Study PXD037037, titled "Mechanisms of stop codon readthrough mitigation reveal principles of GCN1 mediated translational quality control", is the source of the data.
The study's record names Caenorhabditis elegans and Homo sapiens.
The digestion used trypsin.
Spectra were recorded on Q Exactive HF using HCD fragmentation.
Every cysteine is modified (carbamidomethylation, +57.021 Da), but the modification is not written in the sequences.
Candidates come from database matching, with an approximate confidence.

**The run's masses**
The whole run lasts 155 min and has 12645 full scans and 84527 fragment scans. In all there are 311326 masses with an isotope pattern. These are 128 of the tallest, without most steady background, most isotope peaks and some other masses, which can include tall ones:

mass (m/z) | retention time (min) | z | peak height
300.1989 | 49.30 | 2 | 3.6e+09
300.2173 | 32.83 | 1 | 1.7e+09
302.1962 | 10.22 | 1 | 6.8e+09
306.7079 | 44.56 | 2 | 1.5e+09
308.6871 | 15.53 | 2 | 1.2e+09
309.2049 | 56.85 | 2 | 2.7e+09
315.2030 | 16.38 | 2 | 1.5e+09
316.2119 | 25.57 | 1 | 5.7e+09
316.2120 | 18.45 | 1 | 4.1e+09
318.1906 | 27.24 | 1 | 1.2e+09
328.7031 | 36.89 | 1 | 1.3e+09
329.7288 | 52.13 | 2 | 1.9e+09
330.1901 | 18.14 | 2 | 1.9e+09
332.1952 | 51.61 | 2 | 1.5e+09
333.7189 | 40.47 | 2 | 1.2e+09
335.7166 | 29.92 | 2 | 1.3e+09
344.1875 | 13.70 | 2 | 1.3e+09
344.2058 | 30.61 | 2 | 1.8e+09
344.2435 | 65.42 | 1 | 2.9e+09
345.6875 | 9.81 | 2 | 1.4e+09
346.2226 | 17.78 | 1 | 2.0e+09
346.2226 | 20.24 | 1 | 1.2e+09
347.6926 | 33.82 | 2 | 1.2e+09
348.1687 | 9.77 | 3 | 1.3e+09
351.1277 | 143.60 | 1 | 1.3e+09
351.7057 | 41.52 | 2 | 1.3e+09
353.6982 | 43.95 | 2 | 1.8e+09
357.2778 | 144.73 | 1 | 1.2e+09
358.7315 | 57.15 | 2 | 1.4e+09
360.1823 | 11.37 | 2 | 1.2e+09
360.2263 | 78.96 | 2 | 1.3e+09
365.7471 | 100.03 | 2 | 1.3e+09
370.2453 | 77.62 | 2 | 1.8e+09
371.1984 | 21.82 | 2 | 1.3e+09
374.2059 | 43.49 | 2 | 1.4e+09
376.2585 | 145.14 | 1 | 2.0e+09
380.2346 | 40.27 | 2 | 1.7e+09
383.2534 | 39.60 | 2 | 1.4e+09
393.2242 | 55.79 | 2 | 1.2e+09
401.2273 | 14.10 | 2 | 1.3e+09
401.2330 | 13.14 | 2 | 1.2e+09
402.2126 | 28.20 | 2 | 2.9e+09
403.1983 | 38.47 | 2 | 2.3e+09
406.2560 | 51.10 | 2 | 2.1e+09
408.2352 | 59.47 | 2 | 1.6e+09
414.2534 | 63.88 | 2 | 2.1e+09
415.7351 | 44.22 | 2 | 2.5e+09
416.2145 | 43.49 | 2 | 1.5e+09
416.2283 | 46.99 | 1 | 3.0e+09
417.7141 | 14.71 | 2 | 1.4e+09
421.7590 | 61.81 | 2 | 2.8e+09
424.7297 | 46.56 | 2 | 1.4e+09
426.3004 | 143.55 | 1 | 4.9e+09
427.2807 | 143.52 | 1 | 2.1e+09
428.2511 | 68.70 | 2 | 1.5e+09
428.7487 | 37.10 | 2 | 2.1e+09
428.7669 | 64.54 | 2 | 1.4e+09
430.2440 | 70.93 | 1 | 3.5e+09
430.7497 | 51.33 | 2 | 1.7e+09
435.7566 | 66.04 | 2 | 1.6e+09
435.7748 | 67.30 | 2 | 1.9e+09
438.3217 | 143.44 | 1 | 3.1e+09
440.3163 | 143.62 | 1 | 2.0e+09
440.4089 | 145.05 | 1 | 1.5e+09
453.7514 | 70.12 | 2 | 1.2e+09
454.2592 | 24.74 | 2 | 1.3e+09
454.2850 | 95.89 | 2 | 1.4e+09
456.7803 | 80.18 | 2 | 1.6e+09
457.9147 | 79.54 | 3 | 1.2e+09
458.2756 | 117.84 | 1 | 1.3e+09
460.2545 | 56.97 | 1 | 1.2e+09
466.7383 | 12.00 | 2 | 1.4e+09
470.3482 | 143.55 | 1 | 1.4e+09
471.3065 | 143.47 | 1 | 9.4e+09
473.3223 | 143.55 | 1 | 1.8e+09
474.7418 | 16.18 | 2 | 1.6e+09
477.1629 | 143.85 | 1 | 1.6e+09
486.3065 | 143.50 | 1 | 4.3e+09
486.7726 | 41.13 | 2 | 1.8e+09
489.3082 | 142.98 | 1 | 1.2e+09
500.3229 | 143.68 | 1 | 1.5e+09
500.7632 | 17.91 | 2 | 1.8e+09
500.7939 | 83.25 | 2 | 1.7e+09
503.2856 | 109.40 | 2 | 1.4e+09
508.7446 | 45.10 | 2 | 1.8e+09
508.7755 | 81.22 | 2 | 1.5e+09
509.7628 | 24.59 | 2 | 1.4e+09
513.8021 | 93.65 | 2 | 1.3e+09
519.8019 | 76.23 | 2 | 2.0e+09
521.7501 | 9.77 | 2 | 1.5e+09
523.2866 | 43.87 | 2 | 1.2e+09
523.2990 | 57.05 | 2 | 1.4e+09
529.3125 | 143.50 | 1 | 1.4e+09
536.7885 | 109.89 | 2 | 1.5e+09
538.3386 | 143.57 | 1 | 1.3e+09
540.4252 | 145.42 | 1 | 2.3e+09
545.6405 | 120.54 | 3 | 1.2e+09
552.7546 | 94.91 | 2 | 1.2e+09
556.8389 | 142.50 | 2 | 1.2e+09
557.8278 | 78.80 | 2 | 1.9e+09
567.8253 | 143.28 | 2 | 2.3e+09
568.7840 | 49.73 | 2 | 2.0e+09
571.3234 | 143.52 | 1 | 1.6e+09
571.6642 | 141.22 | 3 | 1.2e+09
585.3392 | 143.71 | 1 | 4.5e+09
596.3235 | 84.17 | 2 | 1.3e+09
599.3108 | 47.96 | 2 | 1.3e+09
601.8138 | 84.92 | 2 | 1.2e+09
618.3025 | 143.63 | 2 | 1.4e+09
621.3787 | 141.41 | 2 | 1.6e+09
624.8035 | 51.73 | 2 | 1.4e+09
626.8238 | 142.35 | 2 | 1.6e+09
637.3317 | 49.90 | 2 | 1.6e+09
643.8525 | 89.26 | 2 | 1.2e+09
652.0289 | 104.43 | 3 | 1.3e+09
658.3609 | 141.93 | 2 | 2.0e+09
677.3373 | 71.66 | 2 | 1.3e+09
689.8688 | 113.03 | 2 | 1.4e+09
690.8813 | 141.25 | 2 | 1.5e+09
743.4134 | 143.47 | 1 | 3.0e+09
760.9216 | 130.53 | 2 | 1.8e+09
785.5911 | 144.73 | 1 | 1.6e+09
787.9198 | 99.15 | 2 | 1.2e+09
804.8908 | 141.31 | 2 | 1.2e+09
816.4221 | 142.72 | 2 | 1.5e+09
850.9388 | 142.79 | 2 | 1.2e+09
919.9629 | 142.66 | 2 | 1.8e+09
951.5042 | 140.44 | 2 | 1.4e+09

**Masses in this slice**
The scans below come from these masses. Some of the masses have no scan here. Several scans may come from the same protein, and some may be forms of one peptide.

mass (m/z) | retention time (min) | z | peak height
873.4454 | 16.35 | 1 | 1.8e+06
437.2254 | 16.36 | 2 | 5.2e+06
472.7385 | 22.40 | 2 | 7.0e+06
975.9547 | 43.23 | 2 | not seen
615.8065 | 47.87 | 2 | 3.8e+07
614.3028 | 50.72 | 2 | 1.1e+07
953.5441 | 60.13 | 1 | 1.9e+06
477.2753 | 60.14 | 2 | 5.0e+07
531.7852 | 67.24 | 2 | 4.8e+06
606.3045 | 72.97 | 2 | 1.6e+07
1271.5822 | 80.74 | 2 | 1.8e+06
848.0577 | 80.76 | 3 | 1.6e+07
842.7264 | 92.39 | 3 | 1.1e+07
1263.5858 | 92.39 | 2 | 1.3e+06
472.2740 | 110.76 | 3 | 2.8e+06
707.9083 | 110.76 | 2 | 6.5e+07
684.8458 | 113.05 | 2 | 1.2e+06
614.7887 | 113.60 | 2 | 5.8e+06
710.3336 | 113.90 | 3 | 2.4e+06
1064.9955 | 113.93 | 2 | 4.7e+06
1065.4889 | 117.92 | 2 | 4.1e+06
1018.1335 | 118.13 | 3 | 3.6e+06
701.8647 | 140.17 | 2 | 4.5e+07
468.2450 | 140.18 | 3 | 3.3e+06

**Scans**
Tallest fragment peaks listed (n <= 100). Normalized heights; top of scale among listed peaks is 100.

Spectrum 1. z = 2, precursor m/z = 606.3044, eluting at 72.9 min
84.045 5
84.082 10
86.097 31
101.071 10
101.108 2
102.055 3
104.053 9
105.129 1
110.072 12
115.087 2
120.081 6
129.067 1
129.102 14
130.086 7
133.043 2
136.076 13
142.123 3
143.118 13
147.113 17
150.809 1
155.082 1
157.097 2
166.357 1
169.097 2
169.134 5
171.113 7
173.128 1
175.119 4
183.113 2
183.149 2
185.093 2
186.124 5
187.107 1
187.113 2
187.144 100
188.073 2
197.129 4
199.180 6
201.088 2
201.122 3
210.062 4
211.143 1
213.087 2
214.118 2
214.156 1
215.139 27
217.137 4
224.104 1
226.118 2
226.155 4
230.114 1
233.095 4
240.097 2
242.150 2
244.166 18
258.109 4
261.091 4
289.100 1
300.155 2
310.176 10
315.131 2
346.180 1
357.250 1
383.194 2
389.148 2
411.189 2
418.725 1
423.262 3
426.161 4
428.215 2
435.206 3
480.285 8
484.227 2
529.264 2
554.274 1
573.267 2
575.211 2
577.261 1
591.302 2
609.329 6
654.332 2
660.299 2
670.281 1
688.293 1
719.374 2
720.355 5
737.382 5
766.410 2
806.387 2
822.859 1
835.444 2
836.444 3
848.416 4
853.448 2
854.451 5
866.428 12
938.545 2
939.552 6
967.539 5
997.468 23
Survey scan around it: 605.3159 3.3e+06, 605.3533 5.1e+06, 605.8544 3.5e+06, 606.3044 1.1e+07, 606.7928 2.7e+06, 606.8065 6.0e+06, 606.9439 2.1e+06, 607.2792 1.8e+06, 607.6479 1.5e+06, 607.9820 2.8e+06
Match: TLMEQEGLYK [0.99]
From: ABC-type antigen peptide transporter (haf-9, O44897)
Labelled peaks: imm E-H2O at 84.045, imm K-NH3 at 84.082, imm L/I at 86.097, imm Q at 101.071, imm K at 101.108, imm E at 102.055, imm M at 104.053, y1-H2O+ at 129.102, y1-NH3+ at 130.086, imm Y at 136.076, int(GL-CO) at 143.118, y1+ at 147.113, int(GL) at 171.113, a2+ at 187.144, b2-H2O+ at 197.129, b2+ at 215.139, int(EQ-CO) at 230.114, int(ME-CO) at 233.095, int(EQ-H2O) at 240.097, int(EQ) at 258.109, int(ME) at 261.091, int(EGL) at 300.155, y2+ at 310.176, int(QEG) at 315.131, b3+ at 346.180, int(MEQ) at 389.148, y3+ at 423.262, int(QEGL) at 428.215, y4+ at 480.285, y5+ at 609.329, y6-H2O+ at 719.374, y6-NH3+ at 720.355, y6+ at 737.382, y7-H2O+ at 848.416, y7+ at 866.428, y8+ at 997.468

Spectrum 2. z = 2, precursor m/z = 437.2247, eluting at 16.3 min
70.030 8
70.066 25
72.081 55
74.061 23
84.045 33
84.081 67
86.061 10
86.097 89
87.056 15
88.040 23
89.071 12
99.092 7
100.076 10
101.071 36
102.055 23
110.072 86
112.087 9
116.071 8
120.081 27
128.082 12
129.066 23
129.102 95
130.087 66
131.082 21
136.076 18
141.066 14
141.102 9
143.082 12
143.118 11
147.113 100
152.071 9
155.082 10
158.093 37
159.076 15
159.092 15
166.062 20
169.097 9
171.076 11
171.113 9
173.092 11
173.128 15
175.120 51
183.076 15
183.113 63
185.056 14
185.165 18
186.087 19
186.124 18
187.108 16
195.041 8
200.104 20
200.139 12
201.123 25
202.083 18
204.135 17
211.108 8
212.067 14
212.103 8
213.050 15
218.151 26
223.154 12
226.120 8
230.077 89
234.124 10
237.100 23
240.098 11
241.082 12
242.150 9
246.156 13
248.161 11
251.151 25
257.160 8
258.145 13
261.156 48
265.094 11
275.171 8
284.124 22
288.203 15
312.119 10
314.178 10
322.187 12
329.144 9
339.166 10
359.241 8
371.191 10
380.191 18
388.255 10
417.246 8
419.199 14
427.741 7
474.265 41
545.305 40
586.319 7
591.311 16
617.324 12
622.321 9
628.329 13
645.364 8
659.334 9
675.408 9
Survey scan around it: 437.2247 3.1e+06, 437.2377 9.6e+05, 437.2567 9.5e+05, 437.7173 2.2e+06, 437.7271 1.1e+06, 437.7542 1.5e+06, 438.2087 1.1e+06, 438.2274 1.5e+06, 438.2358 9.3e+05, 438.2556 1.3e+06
Match: DNVAGGVGGK [0.95]
From: Uncharacterized protein (B0205.10, O61747)
Labelled peaks: imm V at 72.081, imm K-NH3 at 84.081, imm N at 87.056, a1+ at 88.040, y1-H2O+ at 129.102, y1-NH3+ at 130.087, y1+ at 147.113, int(AGG) at 186.087, y2-H2O+ at 186.124, y2-NH3+ at 187.108, a2+ at 202.083, y2+ at 204.135, b2-H2O+ at 212.067, b2-NH3+ at 213.050, b2+ at 230.077, y3+ at 261.156, b3-NH3+ at 312.119, y8-NH3++ at 314.178, b3+ at 329.144, y5+ at 417.246, y6+ at 474.265, y7+ at 545.305

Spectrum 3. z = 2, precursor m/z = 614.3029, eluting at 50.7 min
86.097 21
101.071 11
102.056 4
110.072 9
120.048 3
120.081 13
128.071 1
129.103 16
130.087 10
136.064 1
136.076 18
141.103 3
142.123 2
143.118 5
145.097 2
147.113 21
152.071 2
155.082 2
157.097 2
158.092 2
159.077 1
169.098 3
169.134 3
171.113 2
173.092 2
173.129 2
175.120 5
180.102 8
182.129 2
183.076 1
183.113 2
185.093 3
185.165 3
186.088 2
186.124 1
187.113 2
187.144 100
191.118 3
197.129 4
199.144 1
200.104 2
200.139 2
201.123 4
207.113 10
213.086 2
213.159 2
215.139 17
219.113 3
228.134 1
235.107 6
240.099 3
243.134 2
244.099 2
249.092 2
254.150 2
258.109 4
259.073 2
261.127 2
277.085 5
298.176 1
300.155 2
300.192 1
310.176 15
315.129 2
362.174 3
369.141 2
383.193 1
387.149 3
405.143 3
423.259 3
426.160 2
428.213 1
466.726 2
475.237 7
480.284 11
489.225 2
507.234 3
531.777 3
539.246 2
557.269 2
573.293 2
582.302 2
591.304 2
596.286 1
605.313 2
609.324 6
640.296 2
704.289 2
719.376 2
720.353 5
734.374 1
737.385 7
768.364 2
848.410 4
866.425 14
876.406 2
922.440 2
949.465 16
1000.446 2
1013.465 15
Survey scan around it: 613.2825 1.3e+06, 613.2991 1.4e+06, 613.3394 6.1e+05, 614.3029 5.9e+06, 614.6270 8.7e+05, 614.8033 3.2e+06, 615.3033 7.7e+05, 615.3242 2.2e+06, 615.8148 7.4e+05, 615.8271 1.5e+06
Against scan 1, this peptide measures about 16.00 Da heavier. Recurring here: scan 1's b2+, y1+, y2+, y3+, y4+, y5+, y6+ and y7+. Moved by the same mass: that scan's b3+ to 362.174, y8+ to 1013.465.
Match: TLM(+15.99)EQEGLYK [0.99]
From: ABC-type antigen peptide transporter (haf-9, O44897)
Labelled peaks: imm L/I at 86.097, imm Q at 101.071, imm E at 102.056, y1-H2O+ at 129.103, y1-NH3+ at 130.087, imm Y at 136.076, int(GL-CO) at 143.118, y1+ at 147.113, int(GL) at 171.113, a2+ at 187.144, b2-H2O+ at 197.129, b2+ at 215.139, int(EQ-H2O) at 240.099, int(M(+15.99)E-CO) at 249.092, int(EQ) at 258.109, int(M(+15.99)E-H2O) at 259.073, int(LM(+15.99)) at 261.127, int(M(+15.99)E) at 277.085, b3-CH4SO+ at 298.176, int(EGL) at 300.155, y2+ at 310.176, int(QEG) at 315.129, b3+ at 362.174, int(EQE-H2O) at 369.141, int(EQE) at 387.149, int(M(+15.99)EQ) at 405.143, y3+ at 423.259, int(QEGL) at 428.213, y8-CH4SO++ at 475.237, y4+ at 480.284, y8++ at 507.234, prec-CH4SO++ at 582.302, y5+ at 609.324, y6-H2O+ at 719.376, y6-NH3+ at 720.353, y6+ at 737.385, y7-H2O+ at 848.410, y7+ at 866.425, y8-CH4SO+ at 949.465, y8+ at 1013.465

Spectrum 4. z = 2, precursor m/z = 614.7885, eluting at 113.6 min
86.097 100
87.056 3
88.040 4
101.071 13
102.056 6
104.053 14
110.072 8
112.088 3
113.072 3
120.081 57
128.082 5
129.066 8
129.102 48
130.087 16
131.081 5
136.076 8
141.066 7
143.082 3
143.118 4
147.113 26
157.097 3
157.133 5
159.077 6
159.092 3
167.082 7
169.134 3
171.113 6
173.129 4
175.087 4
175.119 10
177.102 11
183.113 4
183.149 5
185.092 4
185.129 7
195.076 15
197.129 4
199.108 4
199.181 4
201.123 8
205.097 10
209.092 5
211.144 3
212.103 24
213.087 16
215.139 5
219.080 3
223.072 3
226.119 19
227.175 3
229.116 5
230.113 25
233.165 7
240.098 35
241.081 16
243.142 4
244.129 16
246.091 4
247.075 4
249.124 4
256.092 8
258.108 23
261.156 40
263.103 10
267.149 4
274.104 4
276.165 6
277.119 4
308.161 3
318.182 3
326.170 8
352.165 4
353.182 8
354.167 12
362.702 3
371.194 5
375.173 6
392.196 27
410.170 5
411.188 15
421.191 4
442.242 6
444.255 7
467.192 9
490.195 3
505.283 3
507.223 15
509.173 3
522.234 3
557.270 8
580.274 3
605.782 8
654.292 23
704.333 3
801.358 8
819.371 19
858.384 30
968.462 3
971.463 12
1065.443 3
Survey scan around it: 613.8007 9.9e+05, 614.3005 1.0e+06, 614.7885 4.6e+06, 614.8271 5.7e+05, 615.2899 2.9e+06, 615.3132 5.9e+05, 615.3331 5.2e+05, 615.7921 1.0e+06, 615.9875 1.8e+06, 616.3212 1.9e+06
Match: QEIGFFDMNK [0.99]
From: ABC-type antigen peptide transporter (haf-9, O44897)
Labelled peaks: imm L/I at 86.097, imm N at 87.056, imm D at 88.040, a1+ at 101.071, imm E at 102.056, imm M at 104.053, imm F at 120.081, y1-H2O+ at 129.102, y1-NH3+ at 130.087, int(IG-CO) at 143.118, y1+ at 147.113, int(IG) at 171.113, int(GF-CO) at 177.102, int(GF) at 205.097, int(DM-CO) at 219.080, a2+ at 230.113, b2-H2O+ at 240.098, b2-NH3+ at 241.081, y2-NH3+ at 244.129, int(MN) at 246.091, int(DM) at 247.075, b2+ at 258.108, y2+ at 261.156, int(FD) at 263.103, int(IGF) at 318.182, int(GFF) at 352.165, b3-H2O+ at 353.182, b3-NH3+ at 354.167, b3+ at 371.194, y3-NH3+ at 375.173, y3+ at 392.196, int(FFD) at 410.170, b4-NH3+ at 411.188, int(GFFD) at 467.192, y4-NH3+ at 490.195, y4+ at 507.223, b5-H2O+ at 557.270, prec-H2O++ at 605.782, y5+ at 654.292, y6+ at 801.358, b7-H2O+ at 819.371, y7+ at 858.384, y8+ at 971.463, b9-NH3+ at 1065.443

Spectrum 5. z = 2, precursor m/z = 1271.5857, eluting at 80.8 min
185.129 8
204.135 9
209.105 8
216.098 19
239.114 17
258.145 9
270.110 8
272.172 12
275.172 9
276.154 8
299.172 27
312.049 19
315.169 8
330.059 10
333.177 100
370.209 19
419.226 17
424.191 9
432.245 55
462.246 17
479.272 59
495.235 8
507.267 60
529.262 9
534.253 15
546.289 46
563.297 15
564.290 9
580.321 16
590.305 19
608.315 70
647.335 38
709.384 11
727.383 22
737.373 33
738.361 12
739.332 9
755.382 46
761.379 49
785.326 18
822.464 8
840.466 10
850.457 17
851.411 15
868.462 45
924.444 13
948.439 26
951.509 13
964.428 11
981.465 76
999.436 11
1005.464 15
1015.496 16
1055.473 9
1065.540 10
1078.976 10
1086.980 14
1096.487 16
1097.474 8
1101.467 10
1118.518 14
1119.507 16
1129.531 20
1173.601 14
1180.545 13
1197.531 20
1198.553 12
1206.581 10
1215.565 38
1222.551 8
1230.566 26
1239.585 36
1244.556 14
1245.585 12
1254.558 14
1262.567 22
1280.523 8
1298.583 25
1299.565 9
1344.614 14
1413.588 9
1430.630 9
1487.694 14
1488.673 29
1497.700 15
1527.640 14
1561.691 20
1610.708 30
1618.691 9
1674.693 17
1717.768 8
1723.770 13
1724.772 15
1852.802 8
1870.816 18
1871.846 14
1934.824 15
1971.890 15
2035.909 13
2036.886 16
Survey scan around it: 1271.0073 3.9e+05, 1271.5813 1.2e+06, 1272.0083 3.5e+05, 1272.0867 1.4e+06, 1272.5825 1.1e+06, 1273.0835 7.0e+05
Match: LANAHTFIM(+15.99)NDTTDGYNTNVGEK [0.99]
From: ABC-type antigen peptide transporter (haf-9, O44897)
Labelled peaks: b2+ at 185.129, int(AH) at 209.105, int(NT) at 216.098, int(HT) at 239.114, y2-H2O+ at 258.145, y2+ at 276.154, b3+ at 299.172, y3-H2O+ at 315.169, y3+ at 333.177, b4+ at 370.209, int(NAHT) at 424.191, y4+ at 432.245, a5+ at 479.272, b5+ at 507.267, y5-NH3+ at 529.262, y5+ at 546.289, a6+ at 580.321, b6-H2O+ at 590.305, b6+ at 608.315, y6+ at 647.335, a7+ at 727.383, b7-H2O+ at 737.373, b7-NH3+ at 738.361, b7+ at 755.382, y7+ at 761.379, a8+ at 840.466, b8-H2O+ at 850.457, b8+ at 868.462, y8+ at 924.444, b9-CH4SO+ at 951.509, y9-NH3+ at 964.428, y9+ at 981.465, b9+ at 1015.496, b10-CH4SO+ at 1065.540, y19++ at 1086.980, y10+ at 1096.487, b10+ at 1129.531, y11+ at 1197.531, prec-CH4SO++ at 1239.585, b11+ at 1244.556, prec-H2O++ at 1262.567, y12+ at 1298.583, y13+ at 1413.588, b14-CH4SO+ at 1497.700, y14+ at 1527.640, b14+ at 1561.691, b15+ at 1618.691, y15+ at 1674.693, b16-CH4SO+ at 1717.768, y16-CH4SO+ at 1723.770, y16-CH4SO+ isotope at 1724.772, y17+ at 1934.824, y18-CH4SO+ at 1971.890, y18+ at 2035.909

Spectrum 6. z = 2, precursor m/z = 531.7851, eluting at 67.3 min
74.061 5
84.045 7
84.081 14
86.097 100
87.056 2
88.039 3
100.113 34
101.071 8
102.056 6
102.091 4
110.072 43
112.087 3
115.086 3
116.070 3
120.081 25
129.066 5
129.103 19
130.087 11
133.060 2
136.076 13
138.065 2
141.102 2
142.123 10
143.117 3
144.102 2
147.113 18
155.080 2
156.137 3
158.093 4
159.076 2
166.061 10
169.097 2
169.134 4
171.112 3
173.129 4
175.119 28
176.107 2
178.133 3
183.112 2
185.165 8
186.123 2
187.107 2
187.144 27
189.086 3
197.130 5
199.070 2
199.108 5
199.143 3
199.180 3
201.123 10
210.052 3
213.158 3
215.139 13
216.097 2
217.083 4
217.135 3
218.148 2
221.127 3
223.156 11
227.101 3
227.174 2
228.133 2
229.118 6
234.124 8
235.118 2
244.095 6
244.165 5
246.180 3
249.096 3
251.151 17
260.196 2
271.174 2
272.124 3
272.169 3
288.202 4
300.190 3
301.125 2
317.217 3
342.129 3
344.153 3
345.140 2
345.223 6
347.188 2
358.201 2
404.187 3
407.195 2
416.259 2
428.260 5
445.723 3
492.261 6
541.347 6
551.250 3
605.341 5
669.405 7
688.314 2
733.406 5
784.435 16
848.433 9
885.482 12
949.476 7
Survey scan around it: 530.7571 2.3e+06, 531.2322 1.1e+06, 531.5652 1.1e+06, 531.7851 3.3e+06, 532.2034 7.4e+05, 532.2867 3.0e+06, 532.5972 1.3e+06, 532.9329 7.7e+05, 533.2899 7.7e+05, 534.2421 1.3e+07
Match: ITDQLM(+15.99)GLR [0.99]
From: 26S proteasome non-ATPase regulatory subunit 7 (rpn-8, O61792)
Labelled peaks: imm T at 74.061, imm Q-NH3 at 84.045, imm L/I at 86.097, imm D at 88.039, imm Q at 101.071, imm R-NH3 at 112.087, y1-NH3+ at 158.093, y1+ at 175.119, a2+ at 187.144, b2-H2O+ at 197.130, b2+ at 215.139, y2-NH3+ at 271.174, y2+ at 288.202, int(TDQ) at 345.140, y3+ at 345.223, y4-CH4SO+ at 428.260, y4+ at 492.261, y5-CH4SO+ at 541.347, y5+ at 605.341, y6-CH4SO+ at 669.405, y6+ at 733.406, y7-CH4SO+ at 784.435, y7+ at 848.433, y8-CH4SO+ at 885.482, y8+ at 949.476

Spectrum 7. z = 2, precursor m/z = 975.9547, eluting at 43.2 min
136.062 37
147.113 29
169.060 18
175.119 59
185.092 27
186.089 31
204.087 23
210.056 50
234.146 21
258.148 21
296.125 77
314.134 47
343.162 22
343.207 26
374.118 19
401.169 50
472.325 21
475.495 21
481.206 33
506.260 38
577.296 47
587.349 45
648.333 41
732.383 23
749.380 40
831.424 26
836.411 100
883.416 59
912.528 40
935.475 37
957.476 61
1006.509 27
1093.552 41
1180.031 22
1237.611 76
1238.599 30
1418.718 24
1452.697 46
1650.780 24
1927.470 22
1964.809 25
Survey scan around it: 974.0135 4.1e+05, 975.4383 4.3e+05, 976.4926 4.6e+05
Match: ANPSESQGSSAVSTAASNASK [0.99]
From: Uncharacterized protein (B0205.10, O61747)
Labelled peaks: y1+ at 147.113, b2-NH3+ at 169.060, int(PS) at 185.092, b2+ at 186.089, y2+ at 234.146, int(SAV) at 258.148, int(PSE-H2O) at 296.125, int(PSE) at 314.134, int(PSES) at 401.169, b5-H2O+ at 481.206, y5+ at 506.260, y6+ at 577.296, y7+ at 648.333, y8+ at 749.380, y9+ at 836.411, y19++ at 883.416, y10+ at 935.475, y11+ at 1006.509, y12+ at 1093.552, y14+ at 1237.611, y16+ at 1452.697, y18-H2O+ at 1650.780

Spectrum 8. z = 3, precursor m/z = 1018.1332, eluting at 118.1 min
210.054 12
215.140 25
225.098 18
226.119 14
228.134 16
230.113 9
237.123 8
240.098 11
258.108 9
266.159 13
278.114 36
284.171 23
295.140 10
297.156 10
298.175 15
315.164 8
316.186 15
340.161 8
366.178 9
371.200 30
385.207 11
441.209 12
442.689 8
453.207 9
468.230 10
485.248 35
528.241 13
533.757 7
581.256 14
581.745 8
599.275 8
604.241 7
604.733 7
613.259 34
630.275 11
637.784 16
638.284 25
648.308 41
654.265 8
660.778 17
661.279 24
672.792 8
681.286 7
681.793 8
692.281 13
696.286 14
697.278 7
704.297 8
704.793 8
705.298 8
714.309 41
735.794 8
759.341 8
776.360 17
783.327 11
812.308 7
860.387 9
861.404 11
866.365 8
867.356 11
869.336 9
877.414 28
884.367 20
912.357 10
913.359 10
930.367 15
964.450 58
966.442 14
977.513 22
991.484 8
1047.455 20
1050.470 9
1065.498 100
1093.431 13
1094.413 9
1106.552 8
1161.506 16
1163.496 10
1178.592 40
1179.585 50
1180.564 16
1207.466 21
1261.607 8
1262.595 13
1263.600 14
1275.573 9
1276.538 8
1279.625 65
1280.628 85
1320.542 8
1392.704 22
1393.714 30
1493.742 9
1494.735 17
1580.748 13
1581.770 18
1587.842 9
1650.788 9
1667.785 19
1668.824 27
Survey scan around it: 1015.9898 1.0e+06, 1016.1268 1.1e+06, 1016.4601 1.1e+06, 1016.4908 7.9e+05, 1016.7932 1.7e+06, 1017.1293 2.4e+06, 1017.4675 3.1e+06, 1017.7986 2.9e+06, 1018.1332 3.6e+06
Match: no peptide assigned

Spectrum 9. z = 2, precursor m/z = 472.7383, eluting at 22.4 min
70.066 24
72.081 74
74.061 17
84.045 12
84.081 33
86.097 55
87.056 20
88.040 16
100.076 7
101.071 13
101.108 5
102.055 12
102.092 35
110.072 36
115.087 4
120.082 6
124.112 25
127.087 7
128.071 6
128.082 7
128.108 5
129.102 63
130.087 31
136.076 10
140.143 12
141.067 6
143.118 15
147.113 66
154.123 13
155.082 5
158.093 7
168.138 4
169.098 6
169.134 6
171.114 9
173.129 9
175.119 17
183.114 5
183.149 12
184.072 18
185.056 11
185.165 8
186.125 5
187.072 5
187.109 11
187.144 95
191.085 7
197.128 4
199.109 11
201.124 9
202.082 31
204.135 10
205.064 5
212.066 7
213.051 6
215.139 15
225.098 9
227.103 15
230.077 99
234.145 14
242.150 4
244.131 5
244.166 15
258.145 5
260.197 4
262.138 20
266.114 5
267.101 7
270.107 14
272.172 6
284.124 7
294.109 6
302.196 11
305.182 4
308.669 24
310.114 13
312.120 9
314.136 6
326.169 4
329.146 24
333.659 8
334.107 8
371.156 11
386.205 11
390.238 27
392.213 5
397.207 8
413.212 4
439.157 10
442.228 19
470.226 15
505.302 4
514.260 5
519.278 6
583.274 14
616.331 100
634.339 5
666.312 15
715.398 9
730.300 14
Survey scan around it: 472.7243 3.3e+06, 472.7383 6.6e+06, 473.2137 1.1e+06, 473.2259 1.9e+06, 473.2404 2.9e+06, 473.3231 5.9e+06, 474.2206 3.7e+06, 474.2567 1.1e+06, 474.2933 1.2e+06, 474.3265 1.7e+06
Match: NDVPESGVK [0.99]
From: Uncharacterized protein (B0205.10, O61747)
Labelled peaks: imm P at 70.066, imm V at 72.081, imm E-H2O at 84.045, imm K-NH3 at 84.081, a1+ at 87.056, imm D at 88.040, imm K at 101.108, imm E at 102.055, y1-H2O+ at 129.102, y1-NH3+ at 130.087, y1+ at 147.113, y4-NH3++ at 187.109, a2+ at 202.082, b2-H2O+ at 212.066, b2-NH3+ at 213.051, b2+ at 230.077, int(SGV) at 244.131, y6++ at 308.669, b3-NH3+ at 312.120, int(PES) at 314.136, int(VPE) at 326.169, b3+ at 329.146, int(PESG) at 371.156, y4+ at 390.238, int(PESGV) at 470.226, y5+ at 519.278, y6+ at 616.331, y7+ at 715.398

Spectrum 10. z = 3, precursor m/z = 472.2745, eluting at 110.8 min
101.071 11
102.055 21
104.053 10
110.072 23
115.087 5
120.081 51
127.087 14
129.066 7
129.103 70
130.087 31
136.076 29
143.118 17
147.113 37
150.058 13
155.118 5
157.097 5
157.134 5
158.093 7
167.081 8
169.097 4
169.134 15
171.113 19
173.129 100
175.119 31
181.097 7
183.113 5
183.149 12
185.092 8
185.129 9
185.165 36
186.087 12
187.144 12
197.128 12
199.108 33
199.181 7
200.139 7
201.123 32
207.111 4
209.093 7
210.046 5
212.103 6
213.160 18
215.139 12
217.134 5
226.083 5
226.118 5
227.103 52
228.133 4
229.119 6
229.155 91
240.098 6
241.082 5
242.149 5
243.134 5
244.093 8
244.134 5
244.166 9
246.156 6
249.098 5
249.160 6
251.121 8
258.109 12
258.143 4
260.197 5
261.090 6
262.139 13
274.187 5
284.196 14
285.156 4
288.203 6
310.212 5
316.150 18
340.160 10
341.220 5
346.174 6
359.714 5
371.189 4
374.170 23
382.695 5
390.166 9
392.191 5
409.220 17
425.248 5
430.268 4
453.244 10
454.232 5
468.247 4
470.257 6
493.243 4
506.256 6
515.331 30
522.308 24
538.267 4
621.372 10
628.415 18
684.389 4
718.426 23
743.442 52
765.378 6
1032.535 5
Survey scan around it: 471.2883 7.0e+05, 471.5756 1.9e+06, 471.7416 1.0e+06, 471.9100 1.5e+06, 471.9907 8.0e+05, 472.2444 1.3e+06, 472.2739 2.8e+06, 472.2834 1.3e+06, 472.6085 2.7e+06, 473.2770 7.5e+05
Match: VALVGQEPVLYAR [0.90]
From: ABC-type antigen peptide transporter (haf-9, O44897)
Labelled peaks: imm Q at 101.071, imm E at 102.055, imm Y at 136.076, a2+ at 143.118, y1-NH3+ at 158.093, b2+ at 171.113, y1+ at 175.119, y2+ at 246.156, b3+ at 284.196, y6++ at 359.714, y3-NH3+ at 392.191, y3+ at 409.220, y4+ at 522.308, y5+ at 621.372, y6+ at 718.426, y9+ at 1032.535

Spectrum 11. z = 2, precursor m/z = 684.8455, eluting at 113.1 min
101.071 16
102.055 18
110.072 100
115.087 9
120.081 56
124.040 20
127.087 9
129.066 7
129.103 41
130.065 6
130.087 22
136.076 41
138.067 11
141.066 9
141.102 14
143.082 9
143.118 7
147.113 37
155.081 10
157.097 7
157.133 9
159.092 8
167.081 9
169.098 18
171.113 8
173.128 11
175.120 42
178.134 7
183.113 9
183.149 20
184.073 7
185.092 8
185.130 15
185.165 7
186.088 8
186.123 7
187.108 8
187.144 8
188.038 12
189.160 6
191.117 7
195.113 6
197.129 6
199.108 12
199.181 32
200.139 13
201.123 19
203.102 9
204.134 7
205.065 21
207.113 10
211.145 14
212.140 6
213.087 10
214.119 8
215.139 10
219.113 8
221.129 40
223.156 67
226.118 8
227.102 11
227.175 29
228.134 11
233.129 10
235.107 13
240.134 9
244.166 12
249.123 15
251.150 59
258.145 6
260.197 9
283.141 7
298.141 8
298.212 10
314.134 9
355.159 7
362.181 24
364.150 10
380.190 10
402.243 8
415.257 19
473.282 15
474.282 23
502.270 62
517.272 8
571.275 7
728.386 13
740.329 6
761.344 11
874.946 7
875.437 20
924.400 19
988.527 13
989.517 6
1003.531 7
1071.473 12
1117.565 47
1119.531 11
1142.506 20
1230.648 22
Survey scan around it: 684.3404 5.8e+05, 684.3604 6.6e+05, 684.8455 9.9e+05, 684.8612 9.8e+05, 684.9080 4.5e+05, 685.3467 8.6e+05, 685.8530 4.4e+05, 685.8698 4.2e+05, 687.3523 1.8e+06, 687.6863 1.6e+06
Match: LLAFYEDDNIR [0.99]
From: ABC-type antigen peptide transporter (haf-9, O44897)
Labelled peaks: imm E at 102.055, imm F at 120.081, imm Y at 136.076, y1+ at 175.120, a2+ at 199.181, b2+ at 227.175, b3+ at 298.212, y3+ at 402.243, y4+ at 517.272, y6+ at 761.344, y7+ at 924.400, y8+ at 1071.473, y9+ at 1142.506
Probably co-isolated: HLEITNWLGER, 2+, precursor 684.36. Ions: b2+ at 251.150, b3+ at 380.190, y7+ at 875.437, y8+ at 988.527, y9+ at 1117.565, y10+ at 1230.648

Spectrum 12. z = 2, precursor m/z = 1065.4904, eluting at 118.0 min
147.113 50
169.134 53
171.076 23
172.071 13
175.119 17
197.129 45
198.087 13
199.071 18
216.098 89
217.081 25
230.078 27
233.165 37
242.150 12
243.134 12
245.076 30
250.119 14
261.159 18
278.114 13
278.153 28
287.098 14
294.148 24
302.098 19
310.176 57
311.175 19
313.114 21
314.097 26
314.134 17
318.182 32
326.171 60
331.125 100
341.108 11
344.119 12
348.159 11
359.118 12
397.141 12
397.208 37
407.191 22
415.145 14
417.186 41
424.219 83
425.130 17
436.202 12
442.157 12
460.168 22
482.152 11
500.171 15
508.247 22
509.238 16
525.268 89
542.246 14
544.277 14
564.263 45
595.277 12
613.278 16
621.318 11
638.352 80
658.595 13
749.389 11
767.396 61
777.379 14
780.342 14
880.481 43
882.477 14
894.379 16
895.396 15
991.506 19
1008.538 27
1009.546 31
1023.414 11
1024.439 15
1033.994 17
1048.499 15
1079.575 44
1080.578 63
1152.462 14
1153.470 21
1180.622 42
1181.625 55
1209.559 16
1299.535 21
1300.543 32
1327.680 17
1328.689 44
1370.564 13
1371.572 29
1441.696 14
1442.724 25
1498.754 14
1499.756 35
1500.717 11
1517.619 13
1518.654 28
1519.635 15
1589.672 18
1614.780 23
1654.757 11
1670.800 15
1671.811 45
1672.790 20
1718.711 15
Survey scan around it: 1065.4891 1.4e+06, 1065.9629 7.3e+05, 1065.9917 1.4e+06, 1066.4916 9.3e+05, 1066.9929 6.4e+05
Match: TNDEGN(+0.98)GNFTAQLELTNYK [0.75] / TNDEGNGN(+0.98)FTAQLELTNYK [0.20]
From: Disorganized muscle protein 1 (dim-1, Q18066)
Labelled peaks under the best match: y1+ at 147.113, b2-H2O+ at 198.087, b2-NH3+ at 199.071, b2+ at 216.098, int(GN(+0.98)G) at 230.078, int(N(+0.98)GN) at 287.098, int(DEG) at 302.098, y2+ at 310.176, b3-H2O+ at 313.114, b3-NH3+ at 314.097, b3+ at 331.125, int(NDE-H2O) at 341.108, int(GN(+0.98)GN) at 344.119, int(NDE) at 359.118, y3-NH3+ at 407.191, y3+ at 424.219, b4-H2O+ at 442.157, b4+ at 460.168, y4+ at 525.268, y5+ at 638.352, y6-H2O+ at 749.389, y6+ at 767.396, y7+ at 880.481, y8-NH3+ at 991.506, y8+ at 1008.538, y8+ isotope at 1009.546, y9+ at 1079.575, y10+ at 1180.622, y10+ isotope at 1181.625, y11+ at 1327.680, y13+ at 1498.754, y15+ at 1670.800

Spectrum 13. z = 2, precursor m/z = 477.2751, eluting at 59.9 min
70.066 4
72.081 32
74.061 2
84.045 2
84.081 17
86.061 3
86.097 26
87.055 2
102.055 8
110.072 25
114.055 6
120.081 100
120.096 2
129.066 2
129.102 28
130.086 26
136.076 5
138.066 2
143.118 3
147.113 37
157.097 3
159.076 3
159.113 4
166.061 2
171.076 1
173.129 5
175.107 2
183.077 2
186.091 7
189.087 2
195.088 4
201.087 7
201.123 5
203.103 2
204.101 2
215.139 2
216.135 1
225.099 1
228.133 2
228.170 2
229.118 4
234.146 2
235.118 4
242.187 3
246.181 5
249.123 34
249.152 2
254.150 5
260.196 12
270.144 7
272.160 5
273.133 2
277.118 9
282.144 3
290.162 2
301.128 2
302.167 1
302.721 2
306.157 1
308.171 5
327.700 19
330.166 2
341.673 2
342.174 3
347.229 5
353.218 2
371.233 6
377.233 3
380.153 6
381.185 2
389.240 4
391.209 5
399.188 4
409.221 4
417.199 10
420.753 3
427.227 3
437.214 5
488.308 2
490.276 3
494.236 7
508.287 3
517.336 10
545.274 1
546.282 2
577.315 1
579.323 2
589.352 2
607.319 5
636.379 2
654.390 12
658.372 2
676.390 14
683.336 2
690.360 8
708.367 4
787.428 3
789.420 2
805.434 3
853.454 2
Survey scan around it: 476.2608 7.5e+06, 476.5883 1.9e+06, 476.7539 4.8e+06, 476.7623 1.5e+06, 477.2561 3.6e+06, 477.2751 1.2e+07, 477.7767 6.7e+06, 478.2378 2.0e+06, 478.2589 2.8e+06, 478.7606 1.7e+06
Match: (+42.01)-ASVHGITVK [0.99]
From: Glutathione peroxidase 2 (gpx-2, O62327)
Labelled peaks: imm V at 72.081, imm T at 74.061, imm K-NH3 at 84.081, a1+ at 86.061, imm L/I at 86.097, imm H at 110.072, b1+ at 114.055, y1-H2O+ at 129.102, y1-NH3+ at 130.086, y1+ at 147.113, b2-H2O+ at 183.077, b2+ at 201.087, y2-H2O+ at 228.170, y2+ at 246.181, a3+ at 272.160, b3-H2O+ at 282.144, int(HGI) at 308.171, y6++ at 327.700, y3+ at 347.229, y7++ at 377.233, a4+ at 409.221, y8++ at 420.753, b4+ at 437.214, b5+ at 494.236, y5+ at 517.336, a6+ at 579.323, b6+ at 607.319, y6-H2O+ at 636.379, y6+ at 654.390, b7-H2O+ at 690.360, b7+ at 708.367, b8-H2O+ at 789.420
Probably co-isolated: FESTVELK, 2+, precursor 476.75. Ions: y2+ at 260.196, b2+ at 277.118, y3+ at 389.240, y4+ at 488.308, y5+ at 589.352, y6+ at 676.390, y7+ at 805.434

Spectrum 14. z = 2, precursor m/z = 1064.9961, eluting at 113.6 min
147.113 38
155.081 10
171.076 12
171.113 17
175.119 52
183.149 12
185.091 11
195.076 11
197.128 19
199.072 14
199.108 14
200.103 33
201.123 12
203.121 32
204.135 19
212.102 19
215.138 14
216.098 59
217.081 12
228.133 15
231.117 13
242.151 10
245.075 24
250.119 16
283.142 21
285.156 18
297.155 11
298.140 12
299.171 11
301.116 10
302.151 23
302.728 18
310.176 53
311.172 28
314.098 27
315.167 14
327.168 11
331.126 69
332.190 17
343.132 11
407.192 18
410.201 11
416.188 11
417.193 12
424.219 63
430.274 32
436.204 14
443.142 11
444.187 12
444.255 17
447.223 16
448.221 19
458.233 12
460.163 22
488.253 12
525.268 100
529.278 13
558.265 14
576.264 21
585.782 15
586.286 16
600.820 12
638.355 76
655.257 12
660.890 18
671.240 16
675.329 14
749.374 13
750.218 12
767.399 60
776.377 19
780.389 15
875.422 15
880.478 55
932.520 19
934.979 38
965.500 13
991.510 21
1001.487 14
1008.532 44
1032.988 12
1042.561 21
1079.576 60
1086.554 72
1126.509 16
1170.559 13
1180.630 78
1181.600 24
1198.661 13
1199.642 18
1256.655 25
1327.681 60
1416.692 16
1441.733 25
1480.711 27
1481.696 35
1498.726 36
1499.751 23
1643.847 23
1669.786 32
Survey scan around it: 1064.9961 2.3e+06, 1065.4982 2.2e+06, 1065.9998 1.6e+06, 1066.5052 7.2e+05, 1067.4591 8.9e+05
Match: TNDEGNGNFTAQLELTNYK [0.99]
From: Disorganized muscle protein 1 (dim-1, Q18066)
Labelled peaks: y1+ at 147.113, int(LT-H2O) at 197.128, b2-NH3+ at 199.072, int(AQ) at 200.103, int(LT) at 215.138, b2+ at 216.098, int(DE-CO) at 217.081, int(QL) at 242.151, int(DE) at 245.075, int(EGN) at 301.116, y2+ at 310.176, b3-NH3+ at 314.098, b3+ at 331.126, y3-NH3+ at 407.192, y3+ at 424.219, b4-NH3+ at 443.142, int(FTAQ) at 448.221, b4+ at 460.163, y4+ at 525.268, y5+ at 638.355, b7-NH3+ at 671.240, y6-H2O+ at 749.374, y6+ at 767.399, y7+ at 880.478, y8-NH3+ at 991.510, y8+ at 1008.532, y9+ at 1079.576, y10+ at 1180.630, y11+ at 1327.681, y12+ at 1441.733, y13+ at 1498.726, y15+ at 1669.786

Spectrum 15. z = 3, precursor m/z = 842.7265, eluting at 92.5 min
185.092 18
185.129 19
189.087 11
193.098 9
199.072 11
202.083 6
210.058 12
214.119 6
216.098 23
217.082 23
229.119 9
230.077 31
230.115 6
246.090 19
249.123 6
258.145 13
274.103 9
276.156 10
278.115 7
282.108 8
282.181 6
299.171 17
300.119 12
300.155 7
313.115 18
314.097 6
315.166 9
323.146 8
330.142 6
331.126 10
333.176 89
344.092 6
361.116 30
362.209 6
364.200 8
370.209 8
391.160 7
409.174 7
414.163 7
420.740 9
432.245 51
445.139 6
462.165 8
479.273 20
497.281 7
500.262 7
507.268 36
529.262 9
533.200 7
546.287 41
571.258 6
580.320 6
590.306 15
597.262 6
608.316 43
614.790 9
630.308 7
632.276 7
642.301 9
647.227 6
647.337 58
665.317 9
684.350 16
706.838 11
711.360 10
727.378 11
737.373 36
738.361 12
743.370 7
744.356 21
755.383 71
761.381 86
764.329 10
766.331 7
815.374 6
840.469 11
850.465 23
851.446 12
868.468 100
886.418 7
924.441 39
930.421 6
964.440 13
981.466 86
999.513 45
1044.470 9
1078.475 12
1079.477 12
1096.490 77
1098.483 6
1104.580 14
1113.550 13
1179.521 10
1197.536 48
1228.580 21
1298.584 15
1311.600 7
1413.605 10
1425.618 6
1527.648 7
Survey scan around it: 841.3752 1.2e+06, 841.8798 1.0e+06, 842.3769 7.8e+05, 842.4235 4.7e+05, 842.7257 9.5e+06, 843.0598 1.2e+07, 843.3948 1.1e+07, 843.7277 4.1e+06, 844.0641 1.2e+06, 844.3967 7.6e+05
Compared with scan 5, this peptide measures about 16.00 Da lighter. The peaks in common include that scan's y7+, y8+, y9+, y10+, y11+, y12+, y13+ and y14+. Shifted by that mass: scan 5's b9+ to 999.513, b10+ to 1113.550, b11+ to 1228.580.
Match: LANAHTFIMNDTTDGYNTNVGEK [0.99]
From: ABC-type antigen peptide transporter (haf-9, O44897)
Labelled peaks: b2+ at 185.129, int(DT-CO) at 189.087, int(DT-H2O) at 199.072, int(ND-CO) at 202.083, int(NV) at 214.119, int(NT) at 216.098, int(DT) at 217.082, int(ND) at 230.077, int(MN) at 246.090, int(TF) at 249.123, y2-H2O+ at 258.145, int(TDG) at 274.103, y2+ at 276.156, int(YN) at 278.115, b3+ at 299.171, int(NDT-H2O) at 313.115, y3-H2O+ at 315.166, int(NAH) at 323.146, int(NTN) at 330.142, int(NDT) at 331.126, y3+ at 333.176, int(MND) at 361.116, int(TFI) at 362.209, b4+ at 370.209, y4+ at 432.245, int(MNDT) at 462.165, a5+ at 479.273, b9++ at 500.262, b5+ at 507.268, y5-NH3+ at 529.262, y5+ at 546.287, a6+ at 580.320, b6-H2O+ at 590.306, b6+ at 608.316, b11++ at 614.790, y6-NH3+ at 630.308, y6+ at 647.337, b12++ at 665.317, b13-H2O++ at 706.838, b7-H2O+ at 737.373, b7-NH3+ at 738.361, y7-H2O+ at 743.370, y7-NH3+ at 744.356, b7+ at 755.383, y7+ at 761.381, y14++ at 764.329, a8+ at 840.469, b8-H2O+ at 850.465, b8-NH3+ at 851.446, b8+ at 868.468, y8+ at 924.441, y9-NH3+ at 964.440, y9+ at 981.466, b9+ at 999.513, y10-H2O+ at 1078.475, y10-H2O+ isotope at 1079.477, y10+ at 1096.490, b10+ at 1113.550, y11-H2O+ at 1179.521, y11+ at 1197.536, b11+ at 1228.580, y12+ at 1298.584, y13+ at 1413.605, y14+ at 1527.648

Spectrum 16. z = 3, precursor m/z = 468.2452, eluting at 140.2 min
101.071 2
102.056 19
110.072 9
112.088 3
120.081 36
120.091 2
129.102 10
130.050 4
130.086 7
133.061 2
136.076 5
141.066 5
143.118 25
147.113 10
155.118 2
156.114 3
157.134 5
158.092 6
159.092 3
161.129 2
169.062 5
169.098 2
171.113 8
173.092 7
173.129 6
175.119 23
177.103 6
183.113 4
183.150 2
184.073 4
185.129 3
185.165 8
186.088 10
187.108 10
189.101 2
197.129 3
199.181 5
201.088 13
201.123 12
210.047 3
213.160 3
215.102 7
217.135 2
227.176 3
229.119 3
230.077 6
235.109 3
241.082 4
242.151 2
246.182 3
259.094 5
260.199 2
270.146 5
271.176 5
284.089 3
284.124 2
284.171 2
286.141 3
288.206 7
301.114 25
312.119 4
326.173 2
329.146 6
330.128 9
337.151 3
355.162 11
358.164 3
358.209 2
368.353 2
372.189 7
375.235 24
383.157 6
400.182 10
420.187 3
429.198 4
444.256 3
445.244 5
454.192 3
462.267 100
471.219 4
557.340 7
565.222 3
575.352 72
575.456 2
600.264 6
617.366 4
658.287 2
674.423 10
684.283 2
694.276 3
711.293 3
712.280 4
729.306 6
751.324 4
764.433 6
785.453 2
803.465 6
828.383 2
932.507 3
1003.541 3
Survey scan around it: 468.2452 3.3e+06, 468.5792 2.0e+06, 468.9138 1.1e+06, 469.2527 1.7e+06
Match: ANDVAEEVLSSIR [0.99]
From: ABC-type antigen peptide transporter (haf-9, O44897)
Labelled peaks: imm E at 102.056, imm R-NH3 at 112.088, int(VA-CO) at 143.118, a2+ at 158.092, b2-NH3+ at 169.062, int(VA) at 171.113, int(AE-CO) at 173.092, int(LS-CO) at 173.129, y1+ at 175.119, int(LS-H2O) at 183.113, int(VL-CO) at 185.165, b2+ at 186.088, int(DV-CO) at 187.108, int(AE) at 201.088, int(LS) at 201.123, int(VL) at 213.160, int(DV) at 215.102, int(EV) at 229.119, int(ND) at 230.077, int(EE-H2O) at 241.082, int(EE) at 259.094, y2-NH3+ at 271.176, b3-NH3+ at 284.089, int(DVA) at 286.141, y2+ at 288.206, b3+ at 301.114, int(AEE-H2O) at 312.119, int(NDV) at 329.146, int(AEE) at 330.128, int(EEV) at 358.164, y3-NH3+ at 358.209, a4+ at 372.189, y3+ at 375.235, b4-NH3+ at 383.157, b4+ at 400.182, int(VAEE) at 429.198, y4-H2O+ at 444.256, y4-NH3+ at 445.244, b5-NH3+ at 454.192, y4+ at 462.267, b5+ at 471.219, y5-H2O+ at 557.340, y5+ at 575.352, b6+ at 600.264, y6+ at 674.423, b7-H2O+ at 711.293, b7-NH3+ at 712.280, b7+ at 729.306, y7-H2O+ at 785.453, y7+ at 803.465, b8+ at 828.383, y8+ at 932.507, y9+ at 1003.541

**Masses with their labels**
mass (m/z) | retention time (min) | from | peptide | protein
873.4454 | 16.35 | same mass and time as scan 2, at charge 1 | DNVAGGVGGK | Uncharacterized protein (O61747)
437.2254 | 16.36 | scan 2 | DNVAGGVGGK | Uncharacterized protein (O61747)
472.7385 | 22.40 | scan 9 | NDVPESGVK | Uncharacterized protein (O61747)
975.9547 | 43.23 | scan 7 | ANPSESQGSSAVSTAASNASK | Uncharacterized protein (O61747)
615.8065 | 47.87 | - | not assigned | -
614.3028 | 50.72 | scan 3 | TLM(+15.99)EQEGLYK | haf-9
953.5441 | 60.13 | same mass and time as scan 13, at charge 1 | (+42.01)-ASVHGITVK | gpx-2
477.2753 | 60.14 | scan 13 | (+42.01)-ASVHGITVK | gpx-2
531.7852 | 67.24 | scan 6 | ITDQLM(+15.99)GLR | rpn-8
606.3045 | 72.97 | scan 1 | TLMEQEGLYK | haf-9
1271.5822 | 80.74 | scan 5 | LANAHTFIM(+15.99)NDTTDGYNTNVGEK | haf-9
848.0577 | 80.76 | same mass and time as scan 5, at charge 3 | LANAHTFIM(+15.99)NDTTDGYNTNVGEK | haf-9
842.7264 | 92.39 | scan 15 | LANAHTFIMNDTTDGYNTNVGEK | haf-9
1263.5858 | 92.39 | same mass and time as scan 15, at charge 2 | LANAHTFIMNDTTDGYNTNVGEK | haf-9
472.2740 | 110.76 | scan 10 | VALVGQEPVLYAR | haf-9
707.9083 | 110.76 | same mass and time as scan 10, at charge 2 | VALVGQEPVLYAR | haf-9
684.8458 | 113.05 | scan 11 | LLAFYEDDNIR | haf-9
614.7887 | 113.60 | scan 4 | QEIGFFDMNK | haf-9
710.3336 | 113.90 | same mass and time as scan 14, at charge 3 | TNDEGNGNFTAQLELTNYK | dim-1
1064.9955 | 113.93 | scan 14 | TNDEGNGNFTAQLELTNYK | dim-1
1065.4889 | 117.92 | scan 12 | TNDEGN(+0.98)GNFTAQLELTNYK (site uncertain) | dim-1
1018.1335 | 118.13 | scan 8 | not assigned | -
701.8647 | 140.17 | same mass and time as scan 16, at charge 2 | ANDVAEEVLSSIR | haf-9
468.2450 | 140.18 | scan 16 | ANDVAEEVLSSIR | haf-9

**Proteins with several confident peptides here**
- Scans 1, 3, 4, 5, 10, 11, 15 and 16: 6 peptides of ABC-type antigen peptide transporter (haf-9, O44897). These scans cover residues 111-121, 290-299, 382-394, 600-612, 636-658 and 745-754 of its 815 residues.
- Scans 2, 7 and 9: 3 peptides of Uncharacterized protein (B0205.10, O61747). These scans cover residues 215-224, 358-366 and 407-427 of its 455 residues.